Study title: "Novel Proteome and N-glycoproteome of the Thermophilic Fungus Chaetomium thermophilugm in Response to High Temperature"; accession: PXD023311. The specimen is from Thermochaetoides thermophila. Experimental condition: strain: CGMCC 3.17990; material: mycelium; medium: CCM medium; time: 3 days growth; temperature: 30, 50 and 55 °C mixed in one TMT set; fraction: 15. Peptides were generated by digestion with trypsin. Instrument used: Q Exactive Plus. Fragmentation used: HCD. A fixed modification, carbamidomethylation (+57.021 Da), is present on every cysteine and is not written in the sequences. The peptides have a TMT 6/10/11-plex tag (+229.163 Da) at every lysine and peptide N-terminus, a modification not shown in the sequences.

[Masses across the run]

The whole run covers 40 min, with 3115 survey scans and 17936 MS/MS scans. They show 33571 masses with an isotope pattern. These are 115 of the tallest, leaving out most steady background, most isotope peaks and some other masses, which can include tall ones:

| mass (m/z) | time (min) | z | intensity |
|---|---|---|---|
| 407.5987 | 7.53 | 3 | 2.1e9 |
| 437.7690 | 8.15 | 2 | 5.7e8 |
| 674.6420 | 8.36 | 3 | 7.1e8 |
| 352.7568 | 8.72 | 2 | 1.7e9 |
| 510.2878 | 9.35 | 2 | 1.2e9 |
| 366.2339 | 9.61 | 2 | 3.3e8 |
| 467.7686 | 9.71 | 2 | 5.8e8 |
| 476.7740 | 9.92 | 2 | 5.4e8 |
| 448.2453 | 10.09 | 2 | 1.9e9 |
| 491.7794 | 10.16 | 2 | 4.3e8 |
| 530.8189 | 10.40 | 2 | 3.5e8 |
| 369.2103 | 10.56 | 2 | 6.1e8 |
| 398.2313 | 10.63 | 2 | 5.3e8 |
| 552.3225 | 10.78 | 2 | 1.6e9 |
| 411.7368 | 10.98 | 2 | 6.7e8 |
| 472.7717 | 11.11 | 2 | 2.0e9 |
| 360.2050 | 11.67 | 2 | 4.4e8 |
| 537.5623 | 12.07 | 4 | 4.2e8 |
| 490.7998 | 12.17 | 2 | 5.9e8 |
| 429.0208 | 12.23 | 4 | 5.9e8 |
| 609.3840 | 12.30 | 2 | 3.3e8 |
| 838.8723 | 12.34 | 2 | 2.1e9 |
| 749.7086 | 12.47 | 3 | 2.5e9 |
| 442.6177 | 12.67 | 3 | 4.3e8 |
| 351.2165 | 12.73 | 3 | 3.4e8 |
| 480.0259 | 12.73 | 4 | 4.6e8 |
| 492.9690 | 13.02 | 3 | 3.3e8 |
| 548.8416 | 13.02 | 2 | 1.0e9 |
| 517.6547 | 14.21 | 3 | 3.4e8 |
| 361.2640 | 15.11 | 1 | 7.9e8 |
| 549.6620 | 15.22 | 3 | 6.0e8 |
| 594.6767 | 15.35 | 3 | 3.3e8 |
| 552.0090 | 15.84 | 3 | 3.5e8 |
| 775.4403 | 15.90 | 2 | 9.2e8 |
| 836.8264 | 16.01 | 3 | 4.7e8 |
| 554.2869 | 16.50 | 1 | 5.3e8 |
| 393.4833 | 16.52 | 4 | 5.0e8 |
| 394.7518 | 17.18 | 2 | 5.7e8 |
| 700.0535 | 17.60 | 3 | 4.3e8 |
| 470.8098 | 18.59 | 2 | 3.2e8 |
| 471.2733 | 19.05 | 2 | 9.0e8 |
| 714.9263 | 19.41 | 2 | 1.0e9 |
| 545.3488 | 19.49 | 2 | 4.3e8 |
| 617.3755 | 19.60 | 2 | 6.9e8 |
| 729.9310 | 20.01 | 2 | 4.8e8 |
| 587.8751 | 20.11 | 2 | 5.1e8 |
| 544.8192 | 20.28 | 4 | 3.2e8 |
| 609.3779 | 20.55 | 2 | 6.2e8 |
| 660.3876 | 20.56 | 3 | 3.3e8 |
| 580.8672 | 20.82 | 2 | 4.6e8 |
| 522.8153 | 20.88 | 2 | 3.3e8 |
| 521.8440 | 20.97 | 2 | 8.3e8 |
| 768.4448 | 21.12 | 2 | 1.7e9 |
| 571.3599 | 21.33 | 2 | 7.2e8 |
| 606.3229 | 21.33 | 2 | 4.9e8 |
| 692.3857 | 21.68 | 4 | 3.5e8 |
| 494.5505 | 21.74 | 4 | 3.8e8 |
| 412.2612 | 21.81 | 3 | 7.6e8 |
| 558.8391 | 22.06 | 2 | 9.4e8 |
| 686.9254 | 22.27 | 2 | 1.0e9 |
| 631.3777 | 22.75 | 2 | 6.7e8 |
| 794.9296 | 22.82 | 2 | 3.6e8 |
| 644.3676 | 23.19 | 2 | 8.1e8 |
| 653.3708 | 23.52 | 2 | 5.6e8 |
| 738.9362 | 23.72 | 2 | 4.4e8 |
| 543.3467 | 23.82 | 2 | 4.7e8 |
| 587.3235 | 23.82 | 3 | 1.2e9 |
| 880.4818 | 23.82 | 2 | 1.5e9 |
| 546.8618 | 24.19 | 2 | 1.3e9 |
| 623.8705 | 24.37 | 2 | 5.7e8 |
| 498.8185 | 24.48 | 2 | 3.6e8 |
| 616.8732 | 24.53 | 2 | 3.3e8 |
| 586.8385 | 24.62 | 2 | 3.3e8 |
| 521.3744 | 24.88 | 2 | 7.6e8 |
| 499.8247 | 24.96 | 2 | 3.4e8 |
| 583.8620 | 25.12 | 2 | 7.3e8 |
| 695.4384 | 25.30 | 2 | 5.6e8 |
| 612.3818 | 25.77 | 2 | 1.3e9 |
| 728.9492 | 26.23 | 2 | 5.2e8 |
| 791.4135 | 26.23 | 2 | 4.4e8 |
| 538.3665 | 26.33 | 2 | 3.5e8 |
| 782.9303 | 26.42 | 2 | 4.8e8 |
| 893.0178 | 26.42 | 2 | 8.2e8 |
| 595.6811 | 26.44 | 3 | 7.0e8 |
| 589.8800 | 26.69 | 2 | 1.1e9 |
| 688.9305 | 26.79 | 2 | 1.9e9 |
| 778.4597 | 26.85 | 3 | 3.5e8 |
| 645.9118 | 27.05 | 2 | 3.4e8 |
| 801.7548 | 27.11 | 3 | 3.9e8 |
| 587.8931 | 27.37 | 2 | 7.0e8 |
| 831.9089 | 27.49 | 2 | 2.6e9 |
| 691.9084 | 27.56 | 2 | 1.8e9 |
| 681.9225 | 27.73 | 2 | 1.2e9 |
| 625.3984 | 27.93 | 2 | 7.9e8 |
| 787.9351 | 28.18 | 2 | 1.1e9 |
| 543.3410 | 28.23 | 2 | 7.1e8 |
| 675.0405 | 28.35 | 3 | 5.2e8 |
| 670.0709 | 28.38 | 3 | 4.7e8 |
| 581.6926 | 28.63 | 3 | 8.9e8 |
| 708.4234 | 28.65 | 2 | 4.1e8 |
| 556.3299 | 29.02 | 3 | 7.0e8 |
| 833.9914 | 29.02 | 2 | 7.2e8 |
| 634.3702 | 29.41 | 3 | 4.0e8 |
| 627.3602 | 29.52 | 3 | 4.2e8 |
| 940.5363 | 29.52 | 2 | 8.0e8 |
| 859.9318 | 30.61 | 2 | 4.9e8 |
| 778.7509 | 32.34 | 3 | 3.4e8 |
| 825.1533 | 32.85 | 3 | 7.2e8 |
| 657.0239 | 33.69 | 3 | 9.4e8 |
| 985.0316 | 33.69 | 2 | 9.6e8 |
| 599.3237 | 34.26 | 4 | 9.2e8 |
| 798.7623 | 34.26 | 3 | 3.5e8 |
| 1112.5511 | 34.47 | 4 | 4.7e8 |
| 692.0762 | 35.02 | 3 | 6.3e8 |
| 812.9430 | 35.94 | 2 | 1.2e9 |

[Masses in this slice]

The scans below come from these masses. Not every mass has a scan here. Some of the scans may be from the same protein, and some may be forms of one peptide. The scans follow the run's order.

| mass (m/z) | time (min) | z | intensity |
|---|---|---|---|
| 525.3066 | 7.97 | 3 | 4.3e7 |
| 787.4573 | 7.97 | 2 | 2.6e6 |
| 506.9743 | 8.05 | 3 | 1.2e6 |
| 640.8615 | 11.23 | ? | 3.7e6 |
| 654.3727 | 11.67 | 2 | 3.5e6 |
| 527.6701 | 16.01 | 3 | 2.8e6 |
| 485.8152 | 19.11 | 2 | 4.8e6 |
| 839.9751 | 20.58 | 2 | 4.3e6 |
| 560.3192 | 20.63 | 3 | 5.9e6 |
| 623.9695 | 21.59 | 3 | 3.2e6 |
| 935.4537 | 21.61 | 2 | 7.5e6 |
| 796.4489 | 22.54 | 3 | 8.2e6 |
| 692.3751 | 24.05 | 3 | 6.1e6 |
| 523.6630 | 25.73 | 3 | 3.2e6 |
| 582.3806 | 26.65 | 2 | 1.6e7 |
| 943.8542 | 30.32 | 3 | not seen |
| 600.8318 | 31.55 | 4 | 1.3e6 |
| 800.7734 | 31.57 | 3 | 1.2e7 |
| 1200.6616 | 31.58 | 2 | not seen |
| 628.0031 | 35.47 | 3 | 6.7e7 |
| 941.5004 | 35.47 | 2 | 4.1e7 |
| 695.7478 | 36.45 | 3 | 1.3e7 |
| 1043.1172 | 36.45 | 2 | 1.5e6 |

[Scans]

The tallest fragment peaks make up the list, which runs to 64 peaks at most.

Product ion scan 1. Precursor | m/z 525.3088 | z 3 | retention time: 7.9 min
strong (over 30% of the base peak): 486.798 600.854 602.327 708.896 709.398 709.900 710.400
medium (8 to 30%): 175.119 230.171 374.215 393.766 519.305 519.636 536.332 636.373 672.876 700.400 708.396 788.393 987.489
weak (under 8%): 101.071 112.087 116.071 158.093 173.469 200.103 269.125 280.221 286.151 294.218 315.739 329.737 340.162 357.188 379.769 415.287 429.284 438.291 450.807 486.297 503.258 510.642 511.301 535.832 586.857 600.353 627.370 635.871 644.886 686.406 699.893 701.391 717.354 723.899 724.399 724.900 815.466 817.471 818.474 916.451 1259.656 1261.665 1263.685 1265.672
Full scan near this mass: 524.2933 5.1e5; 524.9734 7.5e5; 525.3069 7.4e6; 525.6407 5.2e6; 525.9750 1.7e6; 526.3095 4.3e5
Explained peaks: 175.119 is y1+ | 374.215 is y3+ | 503.258 is y4+ | 602.327 is y5+ | 717.354 is y6+ | 788.393 is y7+ | 916.451 is y8+ | 987.489 is y9+ | 294.218 is b1++ | 329.737 is b2++ | 393.766 is b3++ | 429.284 is b4++ | 486.798 is b5++ | 536.332 is b6++ | 600.854 is b7++ | 636.373 is b8++ | 700.400 is b9++ | 158.093 is y1-NH3+ | 286.151 is y2-NH3+ | 357.188 is y3-NH3+ | 627.370 is b8-H2O++ | 519.305 is p-H2O+++ | 519.636 is p-NH3+++ | 200.103 is internal AQ | 101.071 is immonium Q | 112.087 is immonium R-NH3 | 230.171 is intact tag
Proposed sequence: KAQADVEAQR (secure)
Source protein: Eukaryotic translation initiation factor 3 subunit M (CTHT_0054340, G0SBP8, Chaetomium thermophilum)

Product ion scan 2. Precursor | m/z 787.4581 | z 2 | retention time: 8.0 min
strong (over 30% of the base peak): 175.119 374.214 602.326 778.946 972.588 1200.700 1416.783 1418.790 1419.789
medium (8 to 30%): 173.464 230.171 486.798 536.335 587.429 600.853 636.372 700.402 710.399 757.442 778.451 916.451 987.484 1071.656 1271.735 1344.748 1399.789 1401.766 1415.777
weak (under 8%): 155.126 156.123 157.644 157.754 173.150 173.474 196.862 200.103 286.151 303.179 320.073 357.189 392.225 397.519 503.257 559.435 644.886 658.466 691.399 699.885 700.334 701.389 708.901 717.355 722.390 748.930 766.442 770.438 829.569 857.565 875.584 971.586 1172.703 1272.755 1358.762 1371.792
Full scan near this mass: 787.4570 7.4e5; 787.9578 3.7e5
Same neutral mass as scan 1, in a different charge state and at about the same time. The peaks in common include that scan's b9++, y1+, y3+, y4+, y5+, y6+, y8+ and y9+.
Explained peaks: 175.119 is y1+ | 303.179 is y2+ | 374.214 is y3+ | 503.257 is y4+ | 602.326 is y5+ | 717.355 is y6+ | 916.451 is y8+ | 987.484 is y9+ | 587.429 is b1+ | 658.466 is b2+ | 857.565 is b4+ | 972.588 is b5+ | 486.798 is b5++ | 1071.656 is b6+ | 536.335 is b6++ | 1200.700 is b7+ | 600.853 is b7++ | 1271.735 is b8+ | 636.372 is b8++ | 1399.789 is b9+ | 700.402 is b9++ | 286.151 is y2-NH3+ | 357.189 is y3-NH3+ | 691.399 is b9-H2O++ | 559.435 is a1+ | 829.569 is a4+ | 1172.703 is a7+ | 1371.792 is a9+ | 778.451 is p-H2O++ | 778.946 is p-NH3++ | 200.103 is internal AQ | 230.171 is intact tag
Proposed sequence: KAQADVEAQR (secure)
Source protein: Eukaryotic translation initiation factor 3 subunit M (CTHT_0054340, G0SBP8, Chaetomium thermophilum)

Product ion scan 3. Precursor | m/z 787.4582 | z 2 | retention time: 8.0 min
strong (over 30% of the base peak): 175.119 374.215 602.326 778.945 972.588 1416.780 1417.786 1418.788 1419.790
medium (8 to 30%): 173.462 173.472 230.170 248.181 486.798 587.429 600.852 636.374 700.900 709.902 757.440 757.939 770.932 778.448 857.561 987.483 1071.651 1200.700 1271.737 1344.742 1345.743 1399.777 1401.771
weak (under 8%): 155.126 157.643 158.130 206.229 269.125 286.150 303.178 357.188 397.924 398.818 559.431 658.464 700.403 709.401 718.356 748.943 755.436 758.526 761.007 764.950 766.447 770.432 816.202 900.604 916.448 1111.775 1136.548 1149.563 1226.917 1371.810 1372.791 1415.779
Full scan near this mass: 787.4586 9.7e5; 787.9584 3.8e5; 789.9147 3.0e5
The same precursor as scan 2 and at about the same time. Shared peaks include scan 2's b8++, b9++, y1+, y2+, y3+, y5+, y8+ and y9+.
Explained peaks: 175.119 is y1+ | 303.178 is y2+ | 374.215 is y3+ | 602.326 is y5+ | 916.448 is y8+ | 987.483 is y9+ | 587.429 is b1+ | 658.464 is b2+ | 857.561 is b4+ | 972.588 is b5+ | 486.798 is b5++ | 1071.651 is b6+ | 1200.700 is b7+ | 600.852 is b7++ | 1271.737 is b8+ | 636.374 is b8++ | 700.403 is b9++ | 286.150 is y2-NH3+ | 357.188 is y3-NH3+ | 559.431 is a1+ | 758.526 is a3+ | 778.448 is p-H2O++ | 778.945 is p-NH3++ | 230.170 is intact tag | 700.900 is b9++ isotope
Proposed sequence: KAQADVEAQR (secure)
Source protein: Eukaryotic translation initiation factor 3 subunit M (CTHT_0054340, G0SBP8, Chaetomium thermophilum)

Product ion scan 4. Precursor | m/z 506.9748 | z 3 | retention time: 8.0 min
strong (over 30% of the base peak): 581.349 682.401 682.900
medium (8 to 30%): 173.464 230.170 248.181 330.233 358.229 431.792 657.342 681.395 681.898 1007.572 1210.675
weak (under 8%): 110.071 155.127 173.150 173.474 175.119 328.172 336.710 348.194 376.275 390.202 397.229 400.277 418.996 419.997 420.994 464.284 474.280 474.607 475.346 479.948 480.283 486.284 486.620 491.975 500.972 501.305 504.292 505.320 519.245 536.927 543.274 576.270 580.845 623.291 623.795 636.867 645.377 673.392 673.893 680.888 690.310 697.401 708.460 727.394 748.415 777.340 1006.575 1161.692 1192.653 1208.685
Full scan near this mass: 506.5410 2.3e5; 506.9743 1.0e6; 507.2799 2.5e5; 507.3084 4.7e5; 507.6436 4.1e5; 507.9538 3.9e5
Explained peaks: 376.275 is y1+ | 505.320 is y2+ | 431.792 is y3++ | 1161.692 is y6+ | 581.349 is y6++ | 358.229 is b1+ | 657.342 is b4+ | 330.233 is a1+ | 500.972 is p-H2O+++ | 501.305 is p-NH3+++ | 230.170 is intact tag
Proposed sequence: QPSDKEK (uncertain)
Source protein: Putative cytoplasm protein (CTHT_0055190, G0SBY0, Chaetomium thermophilum), if the peptide is right

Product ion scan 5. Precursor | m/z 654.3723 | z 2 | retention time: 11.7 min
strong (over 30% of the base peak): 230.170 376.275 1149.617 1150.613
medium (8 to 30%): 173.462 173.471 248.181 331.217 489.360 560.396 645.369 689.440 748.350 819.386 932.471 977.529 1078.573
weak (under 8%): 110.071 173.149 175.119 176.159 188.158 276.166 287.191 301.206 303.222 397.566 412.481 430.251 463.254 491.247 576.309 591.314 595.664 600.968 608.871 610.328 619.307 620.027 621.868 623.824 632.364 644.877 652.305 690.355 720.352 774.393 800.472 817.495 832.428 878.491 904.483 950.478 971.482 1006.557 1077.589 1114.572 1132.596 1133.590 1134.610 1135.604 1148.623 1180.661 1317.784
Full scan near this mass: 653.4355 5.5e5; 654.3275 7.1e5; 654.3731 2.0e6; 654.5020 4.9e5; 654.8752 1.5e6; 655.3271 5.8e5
Explained peaks: 376.275 is y1+ | 489.360 is y2+ | 560.396 is y3+ | 689.440 is y4+ | 817.495 is y5+ | 977.529 is y6+ | 331.217 is b1+ | 491.247 is b2+ | 619.307 is b3+ | 748.350 is b4+ | 819.386 is b5+ | 932.471 is b6+ | 800.472 is y5-NH3+ | 303.222 is a1+ | 463.254 is a2+ | 591.314 is a3+ | 720.352 is a4+ | 645.369 is p-H2O++ | 230.170 is intact tag
Proposed sequence: TCQEAIK (secure)
Source protein: Tubulin folding cofactor C-like protein (CTHT_0016400, G0S291, Chaetomium thermophilum)

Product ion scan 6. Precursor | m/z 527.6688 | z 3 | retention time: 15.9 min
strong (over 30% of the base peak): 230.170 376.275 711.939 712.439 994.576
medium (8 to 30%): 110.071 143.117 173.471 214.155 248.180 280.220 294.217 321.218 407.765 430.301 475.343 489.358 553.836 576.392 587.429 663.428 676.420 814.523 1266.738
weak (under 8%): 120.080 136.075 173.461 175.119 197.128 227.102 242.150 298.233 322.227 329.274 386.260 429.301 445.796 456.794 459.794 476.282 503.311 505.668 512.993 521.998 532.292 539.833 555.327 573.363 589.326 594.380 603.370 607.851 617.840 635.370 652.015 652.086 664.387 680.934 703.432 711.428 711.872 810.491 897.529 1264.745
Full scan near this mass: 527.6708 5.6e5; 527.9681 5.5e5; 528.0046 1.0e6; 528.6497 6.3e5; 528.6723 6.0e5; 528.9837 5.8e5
Explained peaks: 376.275 is y1+ | 475.343 is y2+ | 576.392 is y3+ | 663.428 is y4+ | 810.491 is y5+ | 897.529 is y6+ | 994.576 is y7+ | 587.429 is b1+ | 294.217 is b1++ | 386.260 is b3++ | 459.794 is b4++ | 503.311 is b5++ | 553.836 is b6++ | 603.370 is b7++ | 521.998 is p-NH3+++ | 120.080 is immonium F | 230.170 is intact tag
Proposed sequence: KPSFSTVK (secure)
Source protein: Tubulin folding cofactor C-like protein (CTHT_0016400, G0S291, Chaetomium thermophilum)

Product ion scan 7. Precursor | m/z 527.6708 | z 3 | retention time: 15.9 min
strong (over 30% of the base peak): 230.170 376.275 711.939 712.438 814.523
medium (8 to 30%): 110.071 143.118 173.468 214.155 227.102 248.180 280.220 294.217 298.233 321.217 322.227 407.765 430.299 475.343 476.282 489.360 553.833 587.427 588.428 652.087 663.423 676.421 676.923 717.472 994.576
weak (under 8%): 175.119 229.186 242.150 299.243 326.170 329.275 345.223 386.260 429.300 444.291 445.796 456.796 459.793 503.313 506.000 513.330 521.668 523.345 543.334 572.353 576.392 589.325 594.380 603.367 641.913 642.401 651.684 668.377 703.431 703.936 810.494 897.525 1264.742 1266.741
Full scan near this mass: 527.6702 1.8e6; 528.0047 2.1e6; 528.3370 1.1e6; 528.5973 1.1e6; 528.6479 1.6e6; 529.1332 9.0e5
Same precursor as scan 6 and at about the same time. Shared peaks include scan 6's b7++, y1+, y2+, y3+, y4+, y5+, y6+ and y7+.
Explained peaks: 376.275 is y1+ | 475.343 is y2+ | 576.392 is y3+ | 663.423 is y4+ | 810.494 is y5+ | 897.525 is y6+ | 994.576 is y7+ | 587.427 is b1+ | 294.217 is b1++ | 386.260 is b3++ | 459.793 is b4++ | 503.313 is b5++ | 553.833 is b6++ | 603.367 is b7++ | 521.668 is p-H2O+++ | 230.170 is intact tag
Proposed sequence: KPSFSTVK (secure)
Source protein: Tubulin folding cofactor C-like protein (CTHT_0016400, G0S291, Chaetomium thermophilum)

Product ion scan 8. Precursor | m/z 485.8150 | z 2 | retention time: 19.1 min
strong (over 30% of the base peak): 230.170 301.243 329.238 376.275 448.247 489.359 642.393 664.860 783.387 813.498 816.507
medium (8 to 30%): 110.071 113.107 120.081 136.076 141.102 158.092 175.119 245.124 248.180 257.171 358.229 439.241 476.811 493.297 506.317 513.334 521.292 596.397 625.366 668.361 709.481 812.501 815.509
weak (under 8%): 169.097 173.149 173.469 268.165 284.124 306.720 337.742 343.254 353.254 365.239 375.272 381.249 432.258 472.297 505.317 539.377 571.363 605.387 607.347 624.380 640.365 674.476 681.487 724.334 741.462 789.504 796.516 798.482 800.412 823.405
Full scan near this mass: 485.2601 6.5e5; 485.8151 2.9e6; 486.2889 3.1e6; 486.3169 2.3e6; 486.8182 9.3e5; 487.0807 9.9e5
Explained peaks: 175.119 is y1+ | 432.258 is y4+ | 642.393 is y6+ | 329.238 is b1+ | 539.377 is b3+ | 596.397 is b4+ | 709.481 is b5+ | 796.516 is b6+ | 158.092 is y1-NH3+ | 245.124 is y2-NH3+ | 624.380 is y6-H2O+ | 625.366 is y6-NH3+ | 301.243 is a1+ | 681.487 is a5+ | 476.811 is p-H2O++ | 268.165 is internal PLG | 381.249 is internal PLGL | 230.170 is intact tag
Proposed sequence: VPLGLSR (secure)
Source protein: DNA polymerase alpha subunit B (CTHT_0069650, G0SHD6, Chaetomium thermophilum)

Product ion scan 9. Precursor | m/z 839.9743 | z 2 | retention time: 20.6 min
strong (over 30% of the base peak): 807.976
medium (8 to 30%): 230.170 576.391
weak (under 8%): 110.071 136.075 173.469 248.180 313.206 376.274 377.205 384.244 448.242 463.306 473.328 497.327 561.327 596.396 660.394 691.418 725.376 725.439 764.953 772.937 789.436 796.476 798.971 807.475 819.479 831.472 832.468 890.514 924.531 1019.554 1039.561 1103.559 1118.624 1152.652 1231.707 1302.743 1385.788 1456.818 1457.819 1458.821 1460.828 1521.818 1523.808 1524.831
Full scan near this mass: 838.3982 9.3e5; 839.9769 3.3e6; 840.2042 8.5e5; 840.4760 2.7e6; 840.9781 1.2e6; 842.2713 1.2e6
Explained peaks: 376.274 is y1+ | 463.306 is y2+ | 576.391 is y3+ | 691.418 is y4+ | 819.479 is y5+ | 890.514 is y6+ | 1019.554 is y7+ | 1118.624 is y8+ | 1231.707 is y9+ | 1302.743 is y10+ | 377.205 is b1+ | 448.242 is b2+ | 561.327 is b3+ | 660.394 is b4+ | 789.436 is b5+ | 1103.559 is b8+ | 384.244 is b2-CH4SO+ | 497.327 is b3-CH4SO+ | 596.396 is b4-CH4SO+ | 725.439 is b5-CH4SO+ | 796.476 is b6-CH4SO+ | 924.531 is b7-CH4SO+ | 1039.561 is b8-CH4SO+ | 807.976 is p-CH4SO++ | 230.170 is intact tag
Proposed sequence: M[Oxidation]ALVEAQDLSK (secure)
Source protein: Ubiquinone biosynthesis monooxygenase-like protein (CTHT_0057100, G0SCG2, Chaetomium thermophilum)

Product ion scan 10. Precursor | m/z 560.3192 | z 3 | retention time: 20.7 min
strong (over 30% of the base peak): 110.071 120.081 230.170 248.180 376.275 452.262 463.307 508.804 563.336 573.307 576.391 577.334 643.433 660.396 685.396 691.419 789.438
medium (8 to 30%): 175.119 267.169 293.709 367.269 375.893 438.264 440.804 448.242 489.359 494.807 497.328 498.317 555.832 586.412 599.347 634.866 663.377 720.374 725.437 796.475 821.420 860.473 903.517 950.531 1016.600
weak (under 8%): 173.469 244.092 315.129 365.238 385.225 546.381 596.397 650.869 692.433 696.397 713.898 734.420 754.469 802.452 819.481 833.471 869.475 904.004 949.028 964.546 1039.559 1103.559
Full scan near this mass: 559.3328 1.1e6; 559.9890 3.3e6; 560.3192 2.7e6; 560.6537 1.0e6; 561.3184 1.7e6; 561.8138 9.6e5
The same neutral mass as scan 9, at another charge and at about the same time. Recurring here: scan 9's b4+, b5+, b8+, y1+, y2+, y3+, y4+ and y5+.
Explained peaks: 376.275 is y1+ | 463.307 is y2+ | 576.391 is y3+ | 691.419 is y4+ | 819.481 is y5+ | 448.242 is b2+ | 660.396 is b4+ | 789.438 is b5+ | 860.473 is b6+ | 1103.559 is b8+ | 802.452 is y5-NH3+ | 497.328 is b3-CH4SO+ | 596.397 is b4-CH4SO+ | 725.437 is b5-CH4SO+ | 796.475 is b6-CH4SO+ | 1039.559 is b8-CH4SO+ | 315.129 is internal AQD | 230.170 is intact tag
Proposed sequence: M[Oxidation]ALVEAQDLSK (secure)
Source protein: Ubiquinone biosynthesis monooxygenase-like protein (CTHT_0057100, G0SCG2, Chaetomium thermophilum)

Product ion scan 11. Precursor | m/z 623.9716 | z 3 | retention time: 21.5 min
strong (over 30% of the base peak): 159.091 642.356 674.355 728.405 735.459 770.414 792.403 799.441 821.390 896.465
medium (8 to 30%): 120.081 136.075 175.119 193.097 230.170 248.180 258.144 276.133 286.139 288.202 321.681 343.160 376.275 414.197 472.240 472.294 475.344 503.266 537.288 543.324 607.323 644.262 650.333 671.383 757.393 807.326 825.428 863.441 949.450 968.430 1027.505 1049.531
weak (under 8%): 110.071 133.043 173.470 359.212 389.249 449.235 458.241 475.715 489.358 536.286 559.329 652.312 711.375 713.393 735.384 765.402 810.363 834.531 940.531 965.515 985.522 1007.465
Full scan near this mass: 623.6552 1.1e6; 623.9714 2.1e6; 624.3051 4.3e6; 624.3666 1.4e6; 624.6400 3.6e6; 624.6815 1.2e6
Explained peaks: 175.119 is y1+ | 288.202 is y2+ | 389.249 is y3+ | 536.286 is y4+ | 607.323 is y5+ | 735.384 is y6+ | 792.403 is y7+ | 863.441 is y8+ | 359.212 is b1+ | 472.294 is b2+ | 559.329 is b3+ | 674.355 is b4+ | 821.390 is b5+ | 1007.465 is b6+ | 543.324 is y5-CH4SO+ | 671.383 is y6-CH4SO+ | 728.405 is y7-CH4SO+ | 799.441 is y8-CH4SO+ | 985.522 is y9-CH4SO+ | 757.393 is b5-CH4SO+ | 159.091 is immonium W | 230.170 is intact tag
Proposed sequence: EISDM[Oxidation]WAGQAM[Oxidation]TLR (secure)
Source protein: Spermidine synthase-like protein (CTHT_0062570, G0SE62, Chaetomium thermophilum)

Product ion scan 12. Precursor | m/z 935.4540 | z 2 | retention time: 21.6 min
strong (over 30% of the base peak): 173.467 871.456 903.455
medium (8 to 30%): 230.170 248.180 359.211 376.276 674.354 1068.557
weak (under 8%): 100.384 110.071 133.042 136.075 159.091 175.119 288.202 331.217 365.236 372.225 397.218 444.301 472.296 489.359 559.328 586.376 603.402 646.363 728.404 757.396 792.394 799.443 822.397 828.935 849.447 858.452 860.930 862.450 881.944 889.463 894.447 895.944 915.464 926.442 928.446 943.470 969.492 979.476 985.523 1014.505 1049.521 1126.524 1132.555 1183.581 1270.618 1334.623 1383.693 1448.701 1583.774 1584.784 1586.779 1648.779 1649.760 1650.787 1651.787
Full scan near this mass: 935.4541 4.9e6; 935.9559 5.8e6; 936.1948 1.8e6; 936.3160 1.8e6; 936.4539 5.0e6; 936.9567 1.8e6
The same neutral mass as scan 11, in a different charge state and at about the same time. Recurring here: that scan's b1+, b2+, b3+, b4+, y1+, y2+ and y7+.
Explained peaks: 175.119 is y1+ | 288.202 is y2+ | 792.394 is y7+ | 1049.521 is y9+ | 359.211 is b1+ | 472.296 is b2+ | 559.328 is b3+ | 674.354 is b4+ | 1334.623 is b10+ | 372.225 is y3-NH3+ | 728.404 is y7-CH4SO+ | 799.443 is y8-CH4SO+ | 985.523 is y9-CH4SO+ | 1132.555 is y10-CH4SO+ | 757.396 is b5-CH4SO+ | 943.470 is b6-CH4SO+ | 1014.505 is b7-CH4SO+ | 1270.618 is b10-CH4SO+ | 331.217 is a1+ | 444.301 is a2+ | 646.363 is a4+ | 903.455 is p-CH4SO++ | 926.442 is p-H2O++ | 159.091 is immonium W | 230.170 is intact tag
Proposed sequence: EISDM[Oxidation]WAGQAM[Oxidation]TLR (secure)
Source protein: Spermidine synthase-like protein (CTHT_0062570, G0SE62, Chaetomium thermophilum)

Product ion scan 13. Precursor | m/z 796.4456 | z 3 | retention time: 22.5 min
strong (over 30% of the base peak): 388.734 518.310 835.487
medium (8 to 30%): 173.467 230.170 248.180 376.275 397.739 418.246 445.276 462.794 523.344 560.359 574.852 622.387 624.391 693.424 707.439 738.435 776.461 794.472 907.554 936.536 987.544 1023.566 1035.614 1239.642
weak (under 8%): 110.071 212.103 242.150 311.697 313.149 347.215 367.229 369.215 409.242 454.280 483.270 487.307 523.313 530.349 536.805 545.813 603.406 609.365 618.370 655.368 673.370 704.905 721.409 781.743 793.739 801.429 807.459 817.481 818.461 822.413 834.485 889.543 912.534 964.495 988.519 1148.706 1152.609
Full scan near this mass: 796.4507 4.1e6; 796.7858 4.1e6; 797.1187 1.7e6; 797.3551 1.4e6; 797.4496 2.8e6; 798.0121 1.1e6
Explained peaks: 376.275 is y1+ | 523.344 is y2+ | 624.391 is y3+ | 738.435 is y4+ | 835.487 is y5+ | 418.246 is y5++ | 936.536 is y6+ | 1023.566 is y7+ | 1152.609 is y8+ | 1239.642 is y9+ | 655.368 is y16+++ | 367.229 is b1+ | 523.313 is b3+ | 622.387 is b4+ | 311.697 is b4++ | 693.424 is b5+ | 347.215 is b5++ | 794.472 is b6+ | 397.739 is b6++ | 907.554 is b7+ | 454.280 is b7++ | 1035.614 is b8+ | 518.310 is b8++ | 1148.706 is b9+ | 574.852 is b9++ | 618.370 is b10++ | 721.409 is y4-NH3+ | 817.481 is y5-H2O+ | 818.461 is y5-NH3+ | 409.242 is y5-H2O++ | 776.461 is b6-H2O+ | 388.734 is b6-H2O++ | 889.543 is b7-H2O+ | 445.276 is b7-H2O++ | 609.365 is b10-H2O++ | 212.103 is internal PN | 242.150 is internal LQ | 313.149 is internal TPN | 110.071 is immonium H | 230.170 is intact tag
Proposed sequence: HGVVATLQLSESTPNTFK (secure)
Source protein: Ubiquinone biosynthesis monooxygenase-like protein (CTHT_0057100, G0SCG2, Chaetomium thermophilum)

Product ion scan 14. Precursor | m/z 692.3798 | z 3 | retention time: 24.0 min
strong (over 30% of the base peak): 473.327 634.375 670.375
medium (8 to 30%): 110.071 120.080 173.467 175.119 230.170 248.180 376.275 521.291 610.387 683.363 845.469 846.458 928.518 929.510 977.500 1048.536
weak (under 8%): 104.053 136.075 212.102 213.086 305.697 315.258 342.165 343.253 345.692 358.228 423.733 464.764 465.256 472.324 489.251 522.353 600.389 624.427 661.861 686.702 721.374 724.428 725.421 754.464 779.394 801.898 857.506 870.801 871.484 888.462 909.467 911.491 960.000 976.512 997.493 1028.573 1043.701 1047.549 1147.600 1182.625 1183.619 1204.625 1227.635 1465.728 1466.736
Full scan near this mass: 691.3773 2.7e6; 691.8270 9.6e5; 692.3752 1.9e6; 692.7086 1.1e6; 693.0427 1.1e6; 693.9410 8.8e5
Explained peaks: 376.275 is y1+ | 473.327 is y2+ | 610.387 is y3+ | 305.697 is y3++ | 724.428 is y4+ | 928.518 is y6+ | 464.764 is y6++ | 721.374 is y11++ | 358.228 is b1+ | 521.291 is b2+ | 634.375 is b3+ | 846.458 is b5+ | 977.500 is b6+ | 1048.536 is b7+ | 1147.600 is b8+ | 1204.625 is b9+ | 1465.728 is b11+ | 801.898 is b12++ | 911.491 is y6-NH3+ | 686.702 is p-NH3+++ | 213.086 is internal PN[Deamidated] | 104.053 is immonium M | 110.071 is immonium H | 120.080 is immonium F | 136.075 is immonium Y | 230.170 is intact tag | 1466.736 is b11+ isotope
Proposed sequence: QYLPN[Deamidated]MAVGFNHPK (probable)
Source protein: Spermidine synthase-like protein (CTHT_0062570, G0SE62, Chaetomium thermophilum)

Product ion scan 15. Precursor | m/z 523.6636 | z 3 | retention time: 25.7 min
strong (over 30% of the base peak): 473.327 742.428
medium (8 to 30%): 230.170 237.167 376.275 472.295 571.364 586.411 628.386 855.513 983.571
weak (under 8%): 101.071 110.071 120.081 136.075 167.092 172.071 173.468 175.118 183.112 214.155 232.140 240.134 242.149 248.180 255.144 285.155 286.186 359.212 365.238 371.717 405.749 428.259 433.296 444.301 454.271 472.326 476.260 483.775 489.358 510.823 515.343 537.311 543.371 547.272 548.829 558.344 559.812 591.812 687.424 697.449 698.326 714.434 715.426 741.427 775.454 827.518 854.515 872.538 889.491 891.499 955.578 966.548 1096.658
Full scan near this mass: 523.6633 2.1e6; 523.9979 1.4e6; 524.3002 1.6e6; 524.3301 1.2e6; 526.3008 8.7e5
Explained peaks: 376.275 is y1+ | 473.327 is y2+ | 237.167 is y2++ | 586.411 is y3+ | 359.212 is b1+ | 472.295 is b2+ | 571.364 is b3+ | 628.386 is b4+ | 742.428 is b5+ | 855.513 is b6+ | 983.571 is b7+ | 1096.658 is b8+ | 697.449 is y4-NH3+ | 966.548 is b7-NH3+ | 444.301 is a2+ | 543.371 is a3+ | 714.434 is a5+ | 827.518 is a6+ | 955.578 is a7+ | 172.071 is internal GN | 214.155 is internal LQ-CO | 242.149 is internal LQ | 285.155 is internal GNL | 101.071 is immonium Q | 230.170 is intact tag
Proposed sequence: EIVGNLQLPK (secure)
Source protein: ATP-dependent DNA helicase II subunit 1 (CTHT_0032510, G0S575, Chaetomium thermophilum)

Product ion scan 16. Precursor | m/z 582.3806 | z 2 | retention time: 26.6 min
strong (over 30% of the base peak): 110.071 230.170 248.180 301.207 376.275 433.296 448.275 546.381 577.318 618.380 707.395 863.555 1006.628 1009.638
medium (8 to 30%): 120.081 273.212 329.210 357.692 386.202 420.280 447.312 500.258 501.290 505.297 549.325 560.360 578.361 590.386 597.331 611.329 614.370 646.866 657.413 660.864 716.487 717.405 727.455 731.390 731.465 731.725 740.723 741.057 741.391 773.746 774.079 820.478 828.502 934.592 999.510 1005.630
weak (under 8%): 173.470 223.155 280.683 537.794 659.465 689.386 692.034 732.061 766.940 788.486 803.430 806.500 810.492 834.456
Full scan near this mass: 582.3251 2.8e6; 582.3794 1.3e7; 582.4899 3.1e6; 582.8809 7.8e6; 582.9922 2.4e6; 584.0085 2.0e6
Explained peaks: 376.275 is y1+ | 433.296 is y2+ | 546.381 is y3+ | 659.465 is y4+ | 716.487 is y5+ | 863.555 is y6+ | 301.207 is b1+ | 448.275 is b2+ | 505.297 is b3+ | 618.380 is b4+ | 731.465 is b5+ | 788.486 is b6+ | 273.212 is a1+ | 420.280 is a2+ | 590.386 is a4+ | 120.081 is immonium F | 230.170 is intact tag
Proposed sequence: AFGILGK (secure)
Source protein: Tubulin folding cofactor C-like protein (CTHT_0016400, G0S291, Chaetomium thermophilum)

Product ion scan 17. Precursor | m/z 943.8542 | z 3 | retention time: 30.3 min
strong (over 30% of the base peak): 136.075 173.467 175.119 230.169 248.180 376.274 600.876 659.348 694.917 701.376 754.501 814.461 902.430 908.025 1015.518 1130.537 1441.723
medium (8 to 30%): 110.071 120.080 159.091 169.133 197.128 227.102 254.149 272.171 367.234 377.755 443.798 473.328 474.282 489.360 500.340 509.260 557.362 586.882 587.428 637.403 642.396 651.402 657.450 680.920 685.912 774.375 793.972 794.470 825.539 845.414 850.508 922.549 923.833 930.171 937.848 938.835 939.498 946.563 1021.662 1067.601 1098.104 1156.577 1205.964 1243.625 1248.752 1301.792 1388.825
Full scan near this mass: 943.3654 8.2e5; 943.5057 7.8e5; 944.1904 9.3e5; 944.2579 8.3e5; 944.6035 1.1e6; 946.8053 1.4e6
Explained peaks: 175.119 is y1+ | 659.348 is y6+ | 774.375 is y7+ | 845.414 is y8+ | 902.430 is y9+ | 1015.518 is y10+ | 1130.537 is y11+ | 1243.625 is y12+ | 1441.723 is y14+ | 587.428 is b1+ | 443.798 is b3++ | 500.340 is b4++ | 557.362 is b5++ | 600.876 is b6++ | 1301.792 is b7+ | 651.402 is b7++ | 1388.825 is b8+ | 694.917 is b8++ | 793.972 is b10++ | 850.508 is b11++ | 908.025 is b12++ | 642.396 is b7-H2O++ | 685.912 is b8-H2O++ | 937.848 is p-H2O+++ | 159.091 is immonium W | 230.169 is intact tag | 794.470 is b10++ isotope
Proposed sequence: KWLLNSTSPTLDLGADLNAADR (secure)
Source protein: 5'-3' exoribonuclease 1 (CTHT_0028500, G0S7R0, Chaetomium thermophilum)

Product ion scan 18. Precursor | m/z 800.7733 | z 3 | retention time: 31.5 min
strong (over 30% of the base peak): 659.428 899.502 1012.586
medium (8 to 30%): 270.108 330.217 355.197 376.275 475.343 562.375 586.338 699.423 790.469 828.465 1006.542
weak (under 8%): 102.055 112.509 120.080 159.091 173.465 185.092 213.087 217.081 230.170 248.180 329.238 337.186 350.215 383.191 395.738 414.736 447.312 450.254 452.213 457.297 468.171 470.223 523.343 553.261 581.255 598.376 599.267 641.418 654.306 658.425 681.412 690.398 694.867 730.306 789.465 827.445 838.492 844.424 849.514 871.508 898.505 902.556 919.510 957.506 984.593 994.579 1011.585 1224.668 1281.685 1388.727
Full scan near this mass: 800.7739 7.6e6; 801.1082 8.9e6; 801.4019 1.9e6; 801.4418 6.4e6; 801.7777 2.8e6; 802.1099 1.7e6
Explained peaks: 376.275 is y1+ | 475.343 is y2+ | 562.375 is y3+ | 659.428 is y4+ | 330.217 is y4++ | 790.469 is y5+ | 395.738 is y5++ | 919.510 is y6+ | 1006.542 is y7+ | 1388.727 is y11+ | 694.867 is y11++ | 329.238 is b1+ | 457.297 is b2+ | 586.338 is b3+ | 699.423 is b4+ | 828.465 is b5+ | 899.502 is b6+ | 1012.586 is b7+ | 1224.668 is b9+ | 1281.685 is b10+ | 641.418 is y4-H2O+ | 681.412 is b4-H2O+ | 994.579 is b7-H2O+ | 871.508 is a6+ | 984.593 is a7+ | 185.092 is internal PS | 213.087 is internal PD | 217.081 is internal SE | 270.108 is internal PDG | 383.191 is internal LPDG | 470.223 is internal PDGLS | 599.267 is internal PDGLSE | 102.055 is immonium E | 230.170 is intact tag
Proposed sequence: VQELEALPDGLSEMPSVK (secure)
Source protein: Protein-serine/threonine kinase (CTHT_0013820, G0S1J5, Chaetomium thermophilum)

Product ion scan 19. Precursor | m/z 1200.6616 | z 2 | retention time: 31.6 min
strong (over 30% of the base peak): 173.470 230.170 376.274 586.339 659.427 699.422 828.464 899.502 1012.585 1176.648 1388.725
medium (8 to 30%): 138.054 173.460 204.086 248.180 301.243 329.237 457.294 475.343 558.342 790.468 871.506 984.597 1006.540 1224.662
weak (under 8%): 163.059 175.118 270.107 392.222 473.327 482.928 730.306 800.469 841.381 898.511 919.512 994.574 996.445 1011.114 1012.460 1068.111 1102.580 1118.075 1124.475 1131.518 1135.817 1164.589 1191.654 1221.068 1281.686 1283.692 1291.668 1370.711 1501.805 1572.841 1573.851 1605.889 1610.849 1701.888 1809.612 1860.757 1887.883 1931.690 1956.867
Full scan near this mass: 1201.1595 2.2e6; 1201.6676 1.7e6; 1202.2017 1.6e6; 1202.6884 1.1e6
The same neutral mass as scan 18, at another charge and at about the same time. The peaks in common include scan 18's b10+, y1+, y2+, y4+, y5+, y6+, y7+ and y11+.
Explained peaks: 376.274 is y1+ | 475.343 is y2+ | 659.427 is y4+ | 790.468 is y5+ | 919.512 is y6+ | 1006.540 is y7+ | 1176.648 is y9+ | 1291.668 is y10+ | 1388.725 is y11+ | 1501.805 is y12+ | 1572.841 is y13+ | 1701.888 is y14+ | 329.237 is b1+ | 457.294 is b2+ | 586.339 is b3+ | 699.422 is b4+ | 828.464 is b5+ | 899.502 is b6+ | 1012.585 is b7+ | 1224.662 is b9+ | 1281.686 is b10+ | 1610.849 is b13+ | 1370.711 is y11-H2O+ | 994.574 is b7-H2O+ | 301.243 is a1+ | 558.342 is a3+ | 800.469 is a5+ | 871.506 is a6+ | 984.597 is a7+ | 1191.654 is p-H2O++ | 270.107 is internal PDG | 230.170 is intact tag | 1573.851 is y13+ isotope
Proposed sequence: VQELEALPDGLSEMPSVK (secure)
Source protein: Protein-serine/threonine kinase (CTHT_0013820, G0S1J5, Chaetomium thermophilum)

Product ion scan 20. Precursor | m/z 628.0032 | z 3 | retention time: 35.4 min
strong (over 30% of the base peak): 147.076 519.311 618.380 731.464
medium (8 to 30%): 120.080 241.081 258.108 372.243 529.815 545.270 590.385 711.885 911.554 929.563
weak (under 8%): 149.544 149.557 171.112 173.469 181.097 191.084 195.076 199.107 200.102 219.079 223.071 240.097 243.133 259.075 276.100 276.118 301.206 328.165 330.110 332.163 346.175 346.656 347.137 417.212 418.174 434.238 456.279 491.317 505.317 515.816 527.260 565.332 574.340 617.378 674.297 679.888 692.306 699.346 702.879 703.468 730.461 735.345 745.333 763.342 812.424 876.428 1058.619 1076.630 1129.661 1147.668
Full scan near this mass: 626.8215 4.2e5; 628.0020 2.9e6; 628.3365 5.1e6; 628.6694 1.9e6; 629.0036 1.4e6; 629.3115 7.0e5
Explained peaks: 147.076 is y1+ | 276.118 is y2+ | 301.206 is b1+ | 372.243 is b2+ | 519.311 is b3+ | 618.380 is b4+ | 731.464 is b5+ | 929.563 is b7+ | 1076.630 is b8+ | 1147.668 is b9+ | 258.108 is y2-H2O+ | 911.554 is b7-H2O+ | 1058.619 is b8-H2O+ | 1129.661 is b9-H2O+ | 491.317 is a3+ | 590.385 is a4+ | 703.468 is a5+ | 171.112 is internal PT-CO | 181.097 is internal PT-H2O | 191.084 is internal M[Oxidation]A-CO | 199.107 is internal PT | 200.102 is internal AQ | 219.079 is internal M[Oxidation]A | 243.133 is internal LE | 276.100 is internal QM[Oxidation] | 328.165 is internal PTF-H2O | 332.163 is internal M[Oxidation]AL | 346.175 is internal PTF | 347.137 is internal AQM[Oxidation] | 417.212 is internal PTFA | 418.174 is internal AQM[Oxidation]A | 545.270 is internal PTFAQ | 692.306 is internal PTFAQM[Oxidation] | 120.080 is immonium F
Proposed sequence: AAFVLPTFAQM[Oxidation]ALEQ (secure)
Source protein: Spermidine synthase-like protein (CTHT_0062570, G0SE62, Chaetomium thermophilum)

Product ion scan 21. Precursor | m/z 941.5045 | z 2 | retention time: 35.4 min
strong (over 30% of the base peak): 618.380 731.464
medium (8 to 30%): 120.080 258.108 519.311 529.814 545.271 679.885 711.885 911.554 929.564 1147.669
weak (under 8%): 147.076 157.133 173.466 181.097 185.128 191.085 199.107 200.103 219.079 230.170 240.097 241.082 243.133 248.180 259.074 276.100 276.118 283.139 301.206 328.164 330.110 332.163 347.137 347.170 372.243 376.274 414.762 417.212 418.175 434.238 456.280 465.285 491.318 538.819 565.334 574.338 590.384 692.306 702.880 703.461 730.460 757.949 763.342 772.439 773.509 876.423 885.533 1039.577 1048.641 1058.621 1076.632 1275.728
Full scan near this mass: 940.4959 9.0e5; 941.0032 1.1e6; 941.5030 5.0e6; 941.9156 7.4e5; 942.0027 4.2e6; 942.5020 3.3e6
The same neutral mass as scan 20, at another charge and at about the same time. Recurring here: that scan's b3+, b4+, b5+, b7+, b8+, b9+, y1+ and y2+.
Explained peaks: 147.076 is y1+ | 276.118 is y2+ | 301.206 is b1+ | 372.243 is b2+ | 519.311 is b3+ | 618.380 is b4+ | 731.464 is b5+ | 929.564 is b7+ | 1076.632 is b8+ | 1147.669 is b9+ | 1275.728 is b10+ | 258.108 is y2-H2O+ | 911.554 is b7-H2O+ | 1058.621 is b8-H2O+ | 491.318 is a3+ | 590.384 is a4+ | 1048.641 is a8+ | 157.133 is internal AL-CO | 181.097 is internal PT-H2O | 185.128 is internal AL | 191.085 is internal M[Oxidation]A-CO | 199.107 is internal PT | 200.103 is internal AQ | 219.079 is internal M[Oxidation]A | 243.133 is internal LE | 276.100 is internal QM[Oxidation] | 332.163 is internal M[Oxidation]AL | 347.137 is internal AQM[Oxidation] | 347.170 is internal FAQ | 417.212 is internal PTFA | 418.175 is internal AQM[Oxidation]A | 545.271 is internal PTFAQ | 692.306 is internal PTFAQM[Oxidation] | 120.080 is immonium F | 230.170 is intact tag
Proposed sequence: AAFVLPTFAQM[Oxidation]ALEQ (secure)
Source protein: Spermidine synthase-like protein (CTHT_0062570, G0SE62, Chaetomium thermophilum)

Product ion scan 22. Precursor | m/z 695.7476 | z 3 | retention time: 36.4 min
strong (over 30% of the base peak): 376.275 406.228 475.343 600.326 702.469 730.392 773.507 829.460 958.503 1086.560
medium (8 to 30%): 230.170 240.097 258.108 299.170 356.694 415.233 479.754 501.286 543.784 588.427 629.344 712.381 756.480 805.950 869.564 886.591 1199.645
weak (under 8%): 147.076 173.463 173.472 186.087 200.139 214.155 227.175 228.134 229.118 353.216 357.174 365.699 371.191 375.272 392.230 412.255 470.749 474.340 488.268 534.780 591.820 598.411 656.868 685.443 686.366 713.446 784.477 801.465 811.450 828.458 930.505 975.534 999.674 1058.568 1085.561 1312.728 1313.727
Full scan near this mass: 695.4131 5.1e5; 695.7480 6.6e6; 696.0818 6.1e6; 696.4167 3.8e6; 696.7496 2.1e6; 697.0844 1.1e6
Explained peaks: 376.275 is y1+ | 475.343 is y2+ | 588.427 is y3+ | 702.469 is y4+ | 773.507 is y5+ | 886.591 is y6+ | 999.674 is y7+ | 501.286 is b3+ | 629.344 is b4+ | 730.392 is b5+ | 829.460 is b6+ | 958.503 is b7+ | 1086.560 is b8+ | 1199.645 is b9+ | 1312.728 is b10+ | 685.443 is y4-NH3+ | 756.480 is y5-NH3+ | 869.564 is y6-NH3+ | 712.381 is b5-H2O+ | 811.450 is b6-H2O+ | 801.465 is a6+ | 930.505 is a7+ | 1058.568 is a8+ | 186.087 is internal AN | 200.139 is internal NL-CO | 227.175 is internal LL | 228.134 is internal NL | 229.118 is internal VE | 240.097 is internal EQ-H2O | 258.108 is internal EQ | 299.170 is internal LAN | 357.174 is internal VEQ | 371.191 is internal EQL | 412.255 is internal LLAN | 230.170 is intact tag | 1313.727 is b10+ isotope
Proposed sequence: VGDQTVEQLLANLVK (secure)
Source protein: Uncharacterized protein (CTHT_0038930, G0S3U6, Chaetomium thermophilum)

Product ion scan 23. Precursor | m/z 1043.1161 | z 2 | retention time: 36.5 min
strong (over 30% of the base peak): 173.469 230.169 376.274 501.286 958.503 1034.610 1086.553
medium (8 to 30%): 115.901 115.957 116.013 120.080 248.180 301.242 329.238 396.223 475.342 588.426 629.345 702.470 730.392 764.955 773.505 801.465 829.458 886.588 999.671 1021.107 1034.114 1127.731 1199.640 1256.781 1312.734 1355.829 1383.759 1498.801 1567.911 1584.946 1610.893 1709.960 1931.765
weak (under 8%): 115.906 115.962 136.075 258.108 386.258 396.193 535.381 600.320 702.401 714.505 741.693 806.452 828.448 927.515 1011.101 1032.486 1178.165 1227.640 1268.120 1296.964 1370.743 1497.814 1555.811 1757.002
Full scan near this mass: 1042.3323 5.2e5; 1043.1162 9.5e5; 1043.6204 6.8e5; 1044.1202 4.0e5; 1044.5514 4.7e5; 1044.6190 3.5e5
The same neutral mass as scan 22, at another charge and at about the same time. Recurring here: scan 22's b10+, y1+, y2+, y3+, y4+, y5+, y6+ and y7+.
Explained peaks: 376.274 is y1+ | 475.342 is y2+ | 588.426 is y3+ | 702.470 is y4+ | 773.505 is y5+ | 886.588 is y6+ | 999.671 is y7+ | 1127.731 is y8+ | 1256.781 is y9+ | 1355.829 is y10+ | 1584.946 is y12+ | 1757.002 is y14+ | 329.238 is b1+ | 386.258 is b2+ | 501.286 is b3+ | 629.345 is b4+ | 730.392 is b5+ | 829.458 is b6+ | 958.503 is b7+ | 1086.553 is b8+ | 1199.640 is b9+ | 1312.734 is b10+ | 1383.759 is b11+ | 1497.814 is b12+ | 1610.893 is b13+ | 1709.960 is b14+ | 1567.911 is y12-NH3+ | 301.242 is a1+ | 801.465 is a6+ | 1034.114 is p-H2O++ | 1034.610 is p-NH3++ | 258.108 is internal EQ | 230.169 is intact tag
Proposed sequence: VGDQTVEQLLANLVK (secure)
Source protein: Uncharacterized protein (CTHT_0038930, G0S3U6, Chaetomium thermophilum)

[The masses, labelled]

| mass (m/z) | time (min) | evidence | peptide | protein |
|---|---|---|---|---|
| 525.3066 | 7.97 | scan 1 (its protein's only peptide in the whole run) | KAQADVEAQR | Eukaryotic translation initiation factor 3 subunit M (G0SBP8) (rests on one peptide) |
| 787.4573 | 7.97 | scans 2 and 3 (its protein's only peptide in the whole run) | KAQADVEAQR | Eukaryotic translation initiation factor 3 subunit M (G0SBP8) (rests on one peptide) |
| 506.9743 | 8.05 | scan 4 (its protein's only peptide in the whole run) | QPSDKEK (uncertain) | Putative cytoplasm protein (G0SBY0), if the peptide is right (rests on one peptide) |
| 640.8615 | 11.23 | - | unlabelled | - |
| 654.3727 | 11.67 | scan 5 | TCQEAIK | Tubulin folding cofactor C-like protein (G0S291) |
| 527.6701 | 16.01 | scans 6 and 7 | KPSFSTVK | Tubulin folding cofactor C-like protein (G0S291) |
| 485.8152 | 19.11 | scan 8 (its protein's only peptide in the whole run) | VPLGLSR | DNA polymerase alpha subunit B (G0SHD6) (rests on one peptide) |
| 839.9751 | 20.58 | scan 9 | M[Oxidation]ALVEAQDLSK | Ubiquinone biosynthesis monooxygenase-like protein (G0SCG2) |
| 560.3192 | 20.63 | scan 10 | M[Oxidation]ALVEAQDLSK | Ubiquinone biosynthesis monooxygenase-like protein (G0SCG2) |
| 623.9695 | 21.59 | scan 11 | EISDM[Oxidation]WAGQAM[Oxidation]TLR | Spermidine synthase-like protein (G0SE62) |
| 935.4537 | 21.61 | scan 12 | EISDM[Oxidation]WAGQAM[Oxidation]TLR | Spermidine synthase-like protein (G0SE62) |
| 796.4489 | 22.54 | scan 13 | HGVVATLQLSESTPNTFK | Ubiquinone biosynthesis monooxygenase-like protein (G0SCG2) |
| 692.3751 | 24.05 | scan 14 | QYLPN[Deamidated]MAVGFNHPK | Spermidine synthase-like protein (G0SE62) |
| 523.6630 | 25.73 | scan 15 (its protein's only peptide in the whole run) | EIVGNLQLPK | ATP-dependent DNA helicase II subunit 1 (G0S575) (rests on one peptide) |
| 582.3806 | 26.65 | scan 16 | AFGILGK | Tubulin folding cofactor C-like protein (G0S291) |
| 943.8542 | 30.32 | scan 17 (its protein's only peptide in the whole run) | KWLLNSTSPTLDLGADLNAADR | 5'-3' exoribonuclease 1 (G0S7R0) (rests on one peptide) |
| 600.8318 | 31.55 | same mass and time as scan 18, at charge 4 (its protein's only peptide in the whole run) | VQELEALPDGLSEMPSVK | Protein-serine/threonine kinase (G0S1J5) (rests on one peptide) |
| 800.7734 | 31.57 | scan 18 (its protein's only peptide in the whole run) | VQELEALPDGLSEMPSVK | Protein-serine/threonine kinase (G0S1J5) (rests on one peptide) |
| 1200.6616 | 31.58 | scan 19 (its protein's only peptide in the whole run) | VQELEALPDGLSEMPSVK | Protein-serine/threonine kinase (G0S1J5) (rests on one peptide) |
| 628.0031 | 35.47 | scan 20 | AAFVLPTFAQM[Oxidation]ALEQ | Spermidine synthase-like protein (G0SE62) |
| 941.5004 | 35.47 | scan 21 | AAFVLPTFAQM[Oxidation]ALEQ | Spermidine synthase-like protein (G0SE62) |
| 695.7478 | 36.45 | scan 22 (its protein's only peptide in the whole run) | VGDQTVEQLLANLVK | Uncharacterized protein (G0S3U6) (rests on one peptide) |
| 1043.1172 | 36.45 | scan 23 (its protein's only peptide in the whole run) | VGDQTVEQLLANLVK | Uncharacterized protein (G0S3U6) (rests on one peptide) |

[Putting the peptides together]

- Scans 5, 6, 7 and 16: 3 peptides of Tubulin folding cofactor C-like protein (CTHT_0016400, G0S291, Chaetomium thermophilum). These scans cover residues 69-75, 173-180 and 369-375 of its 377 residues.
- Scans 9, 10 and 13: 2 peptides of Ubiquinone biosynthesis monooxygenase-like protein (CTHT_0057100, G0SCG2, Chaetomium thermophilum). These scans cover residues 62-72 and 231-248 of its 432 residues.
- Scans 11, 12, 14, 20 and 21: 3 peptides of Spermidine synthase-like protein (CTHT_0062570, G0SE62, Chaetomium thermophilum). These scans cover residues 19-32, 131-144 and 282-296 of its 296 residues.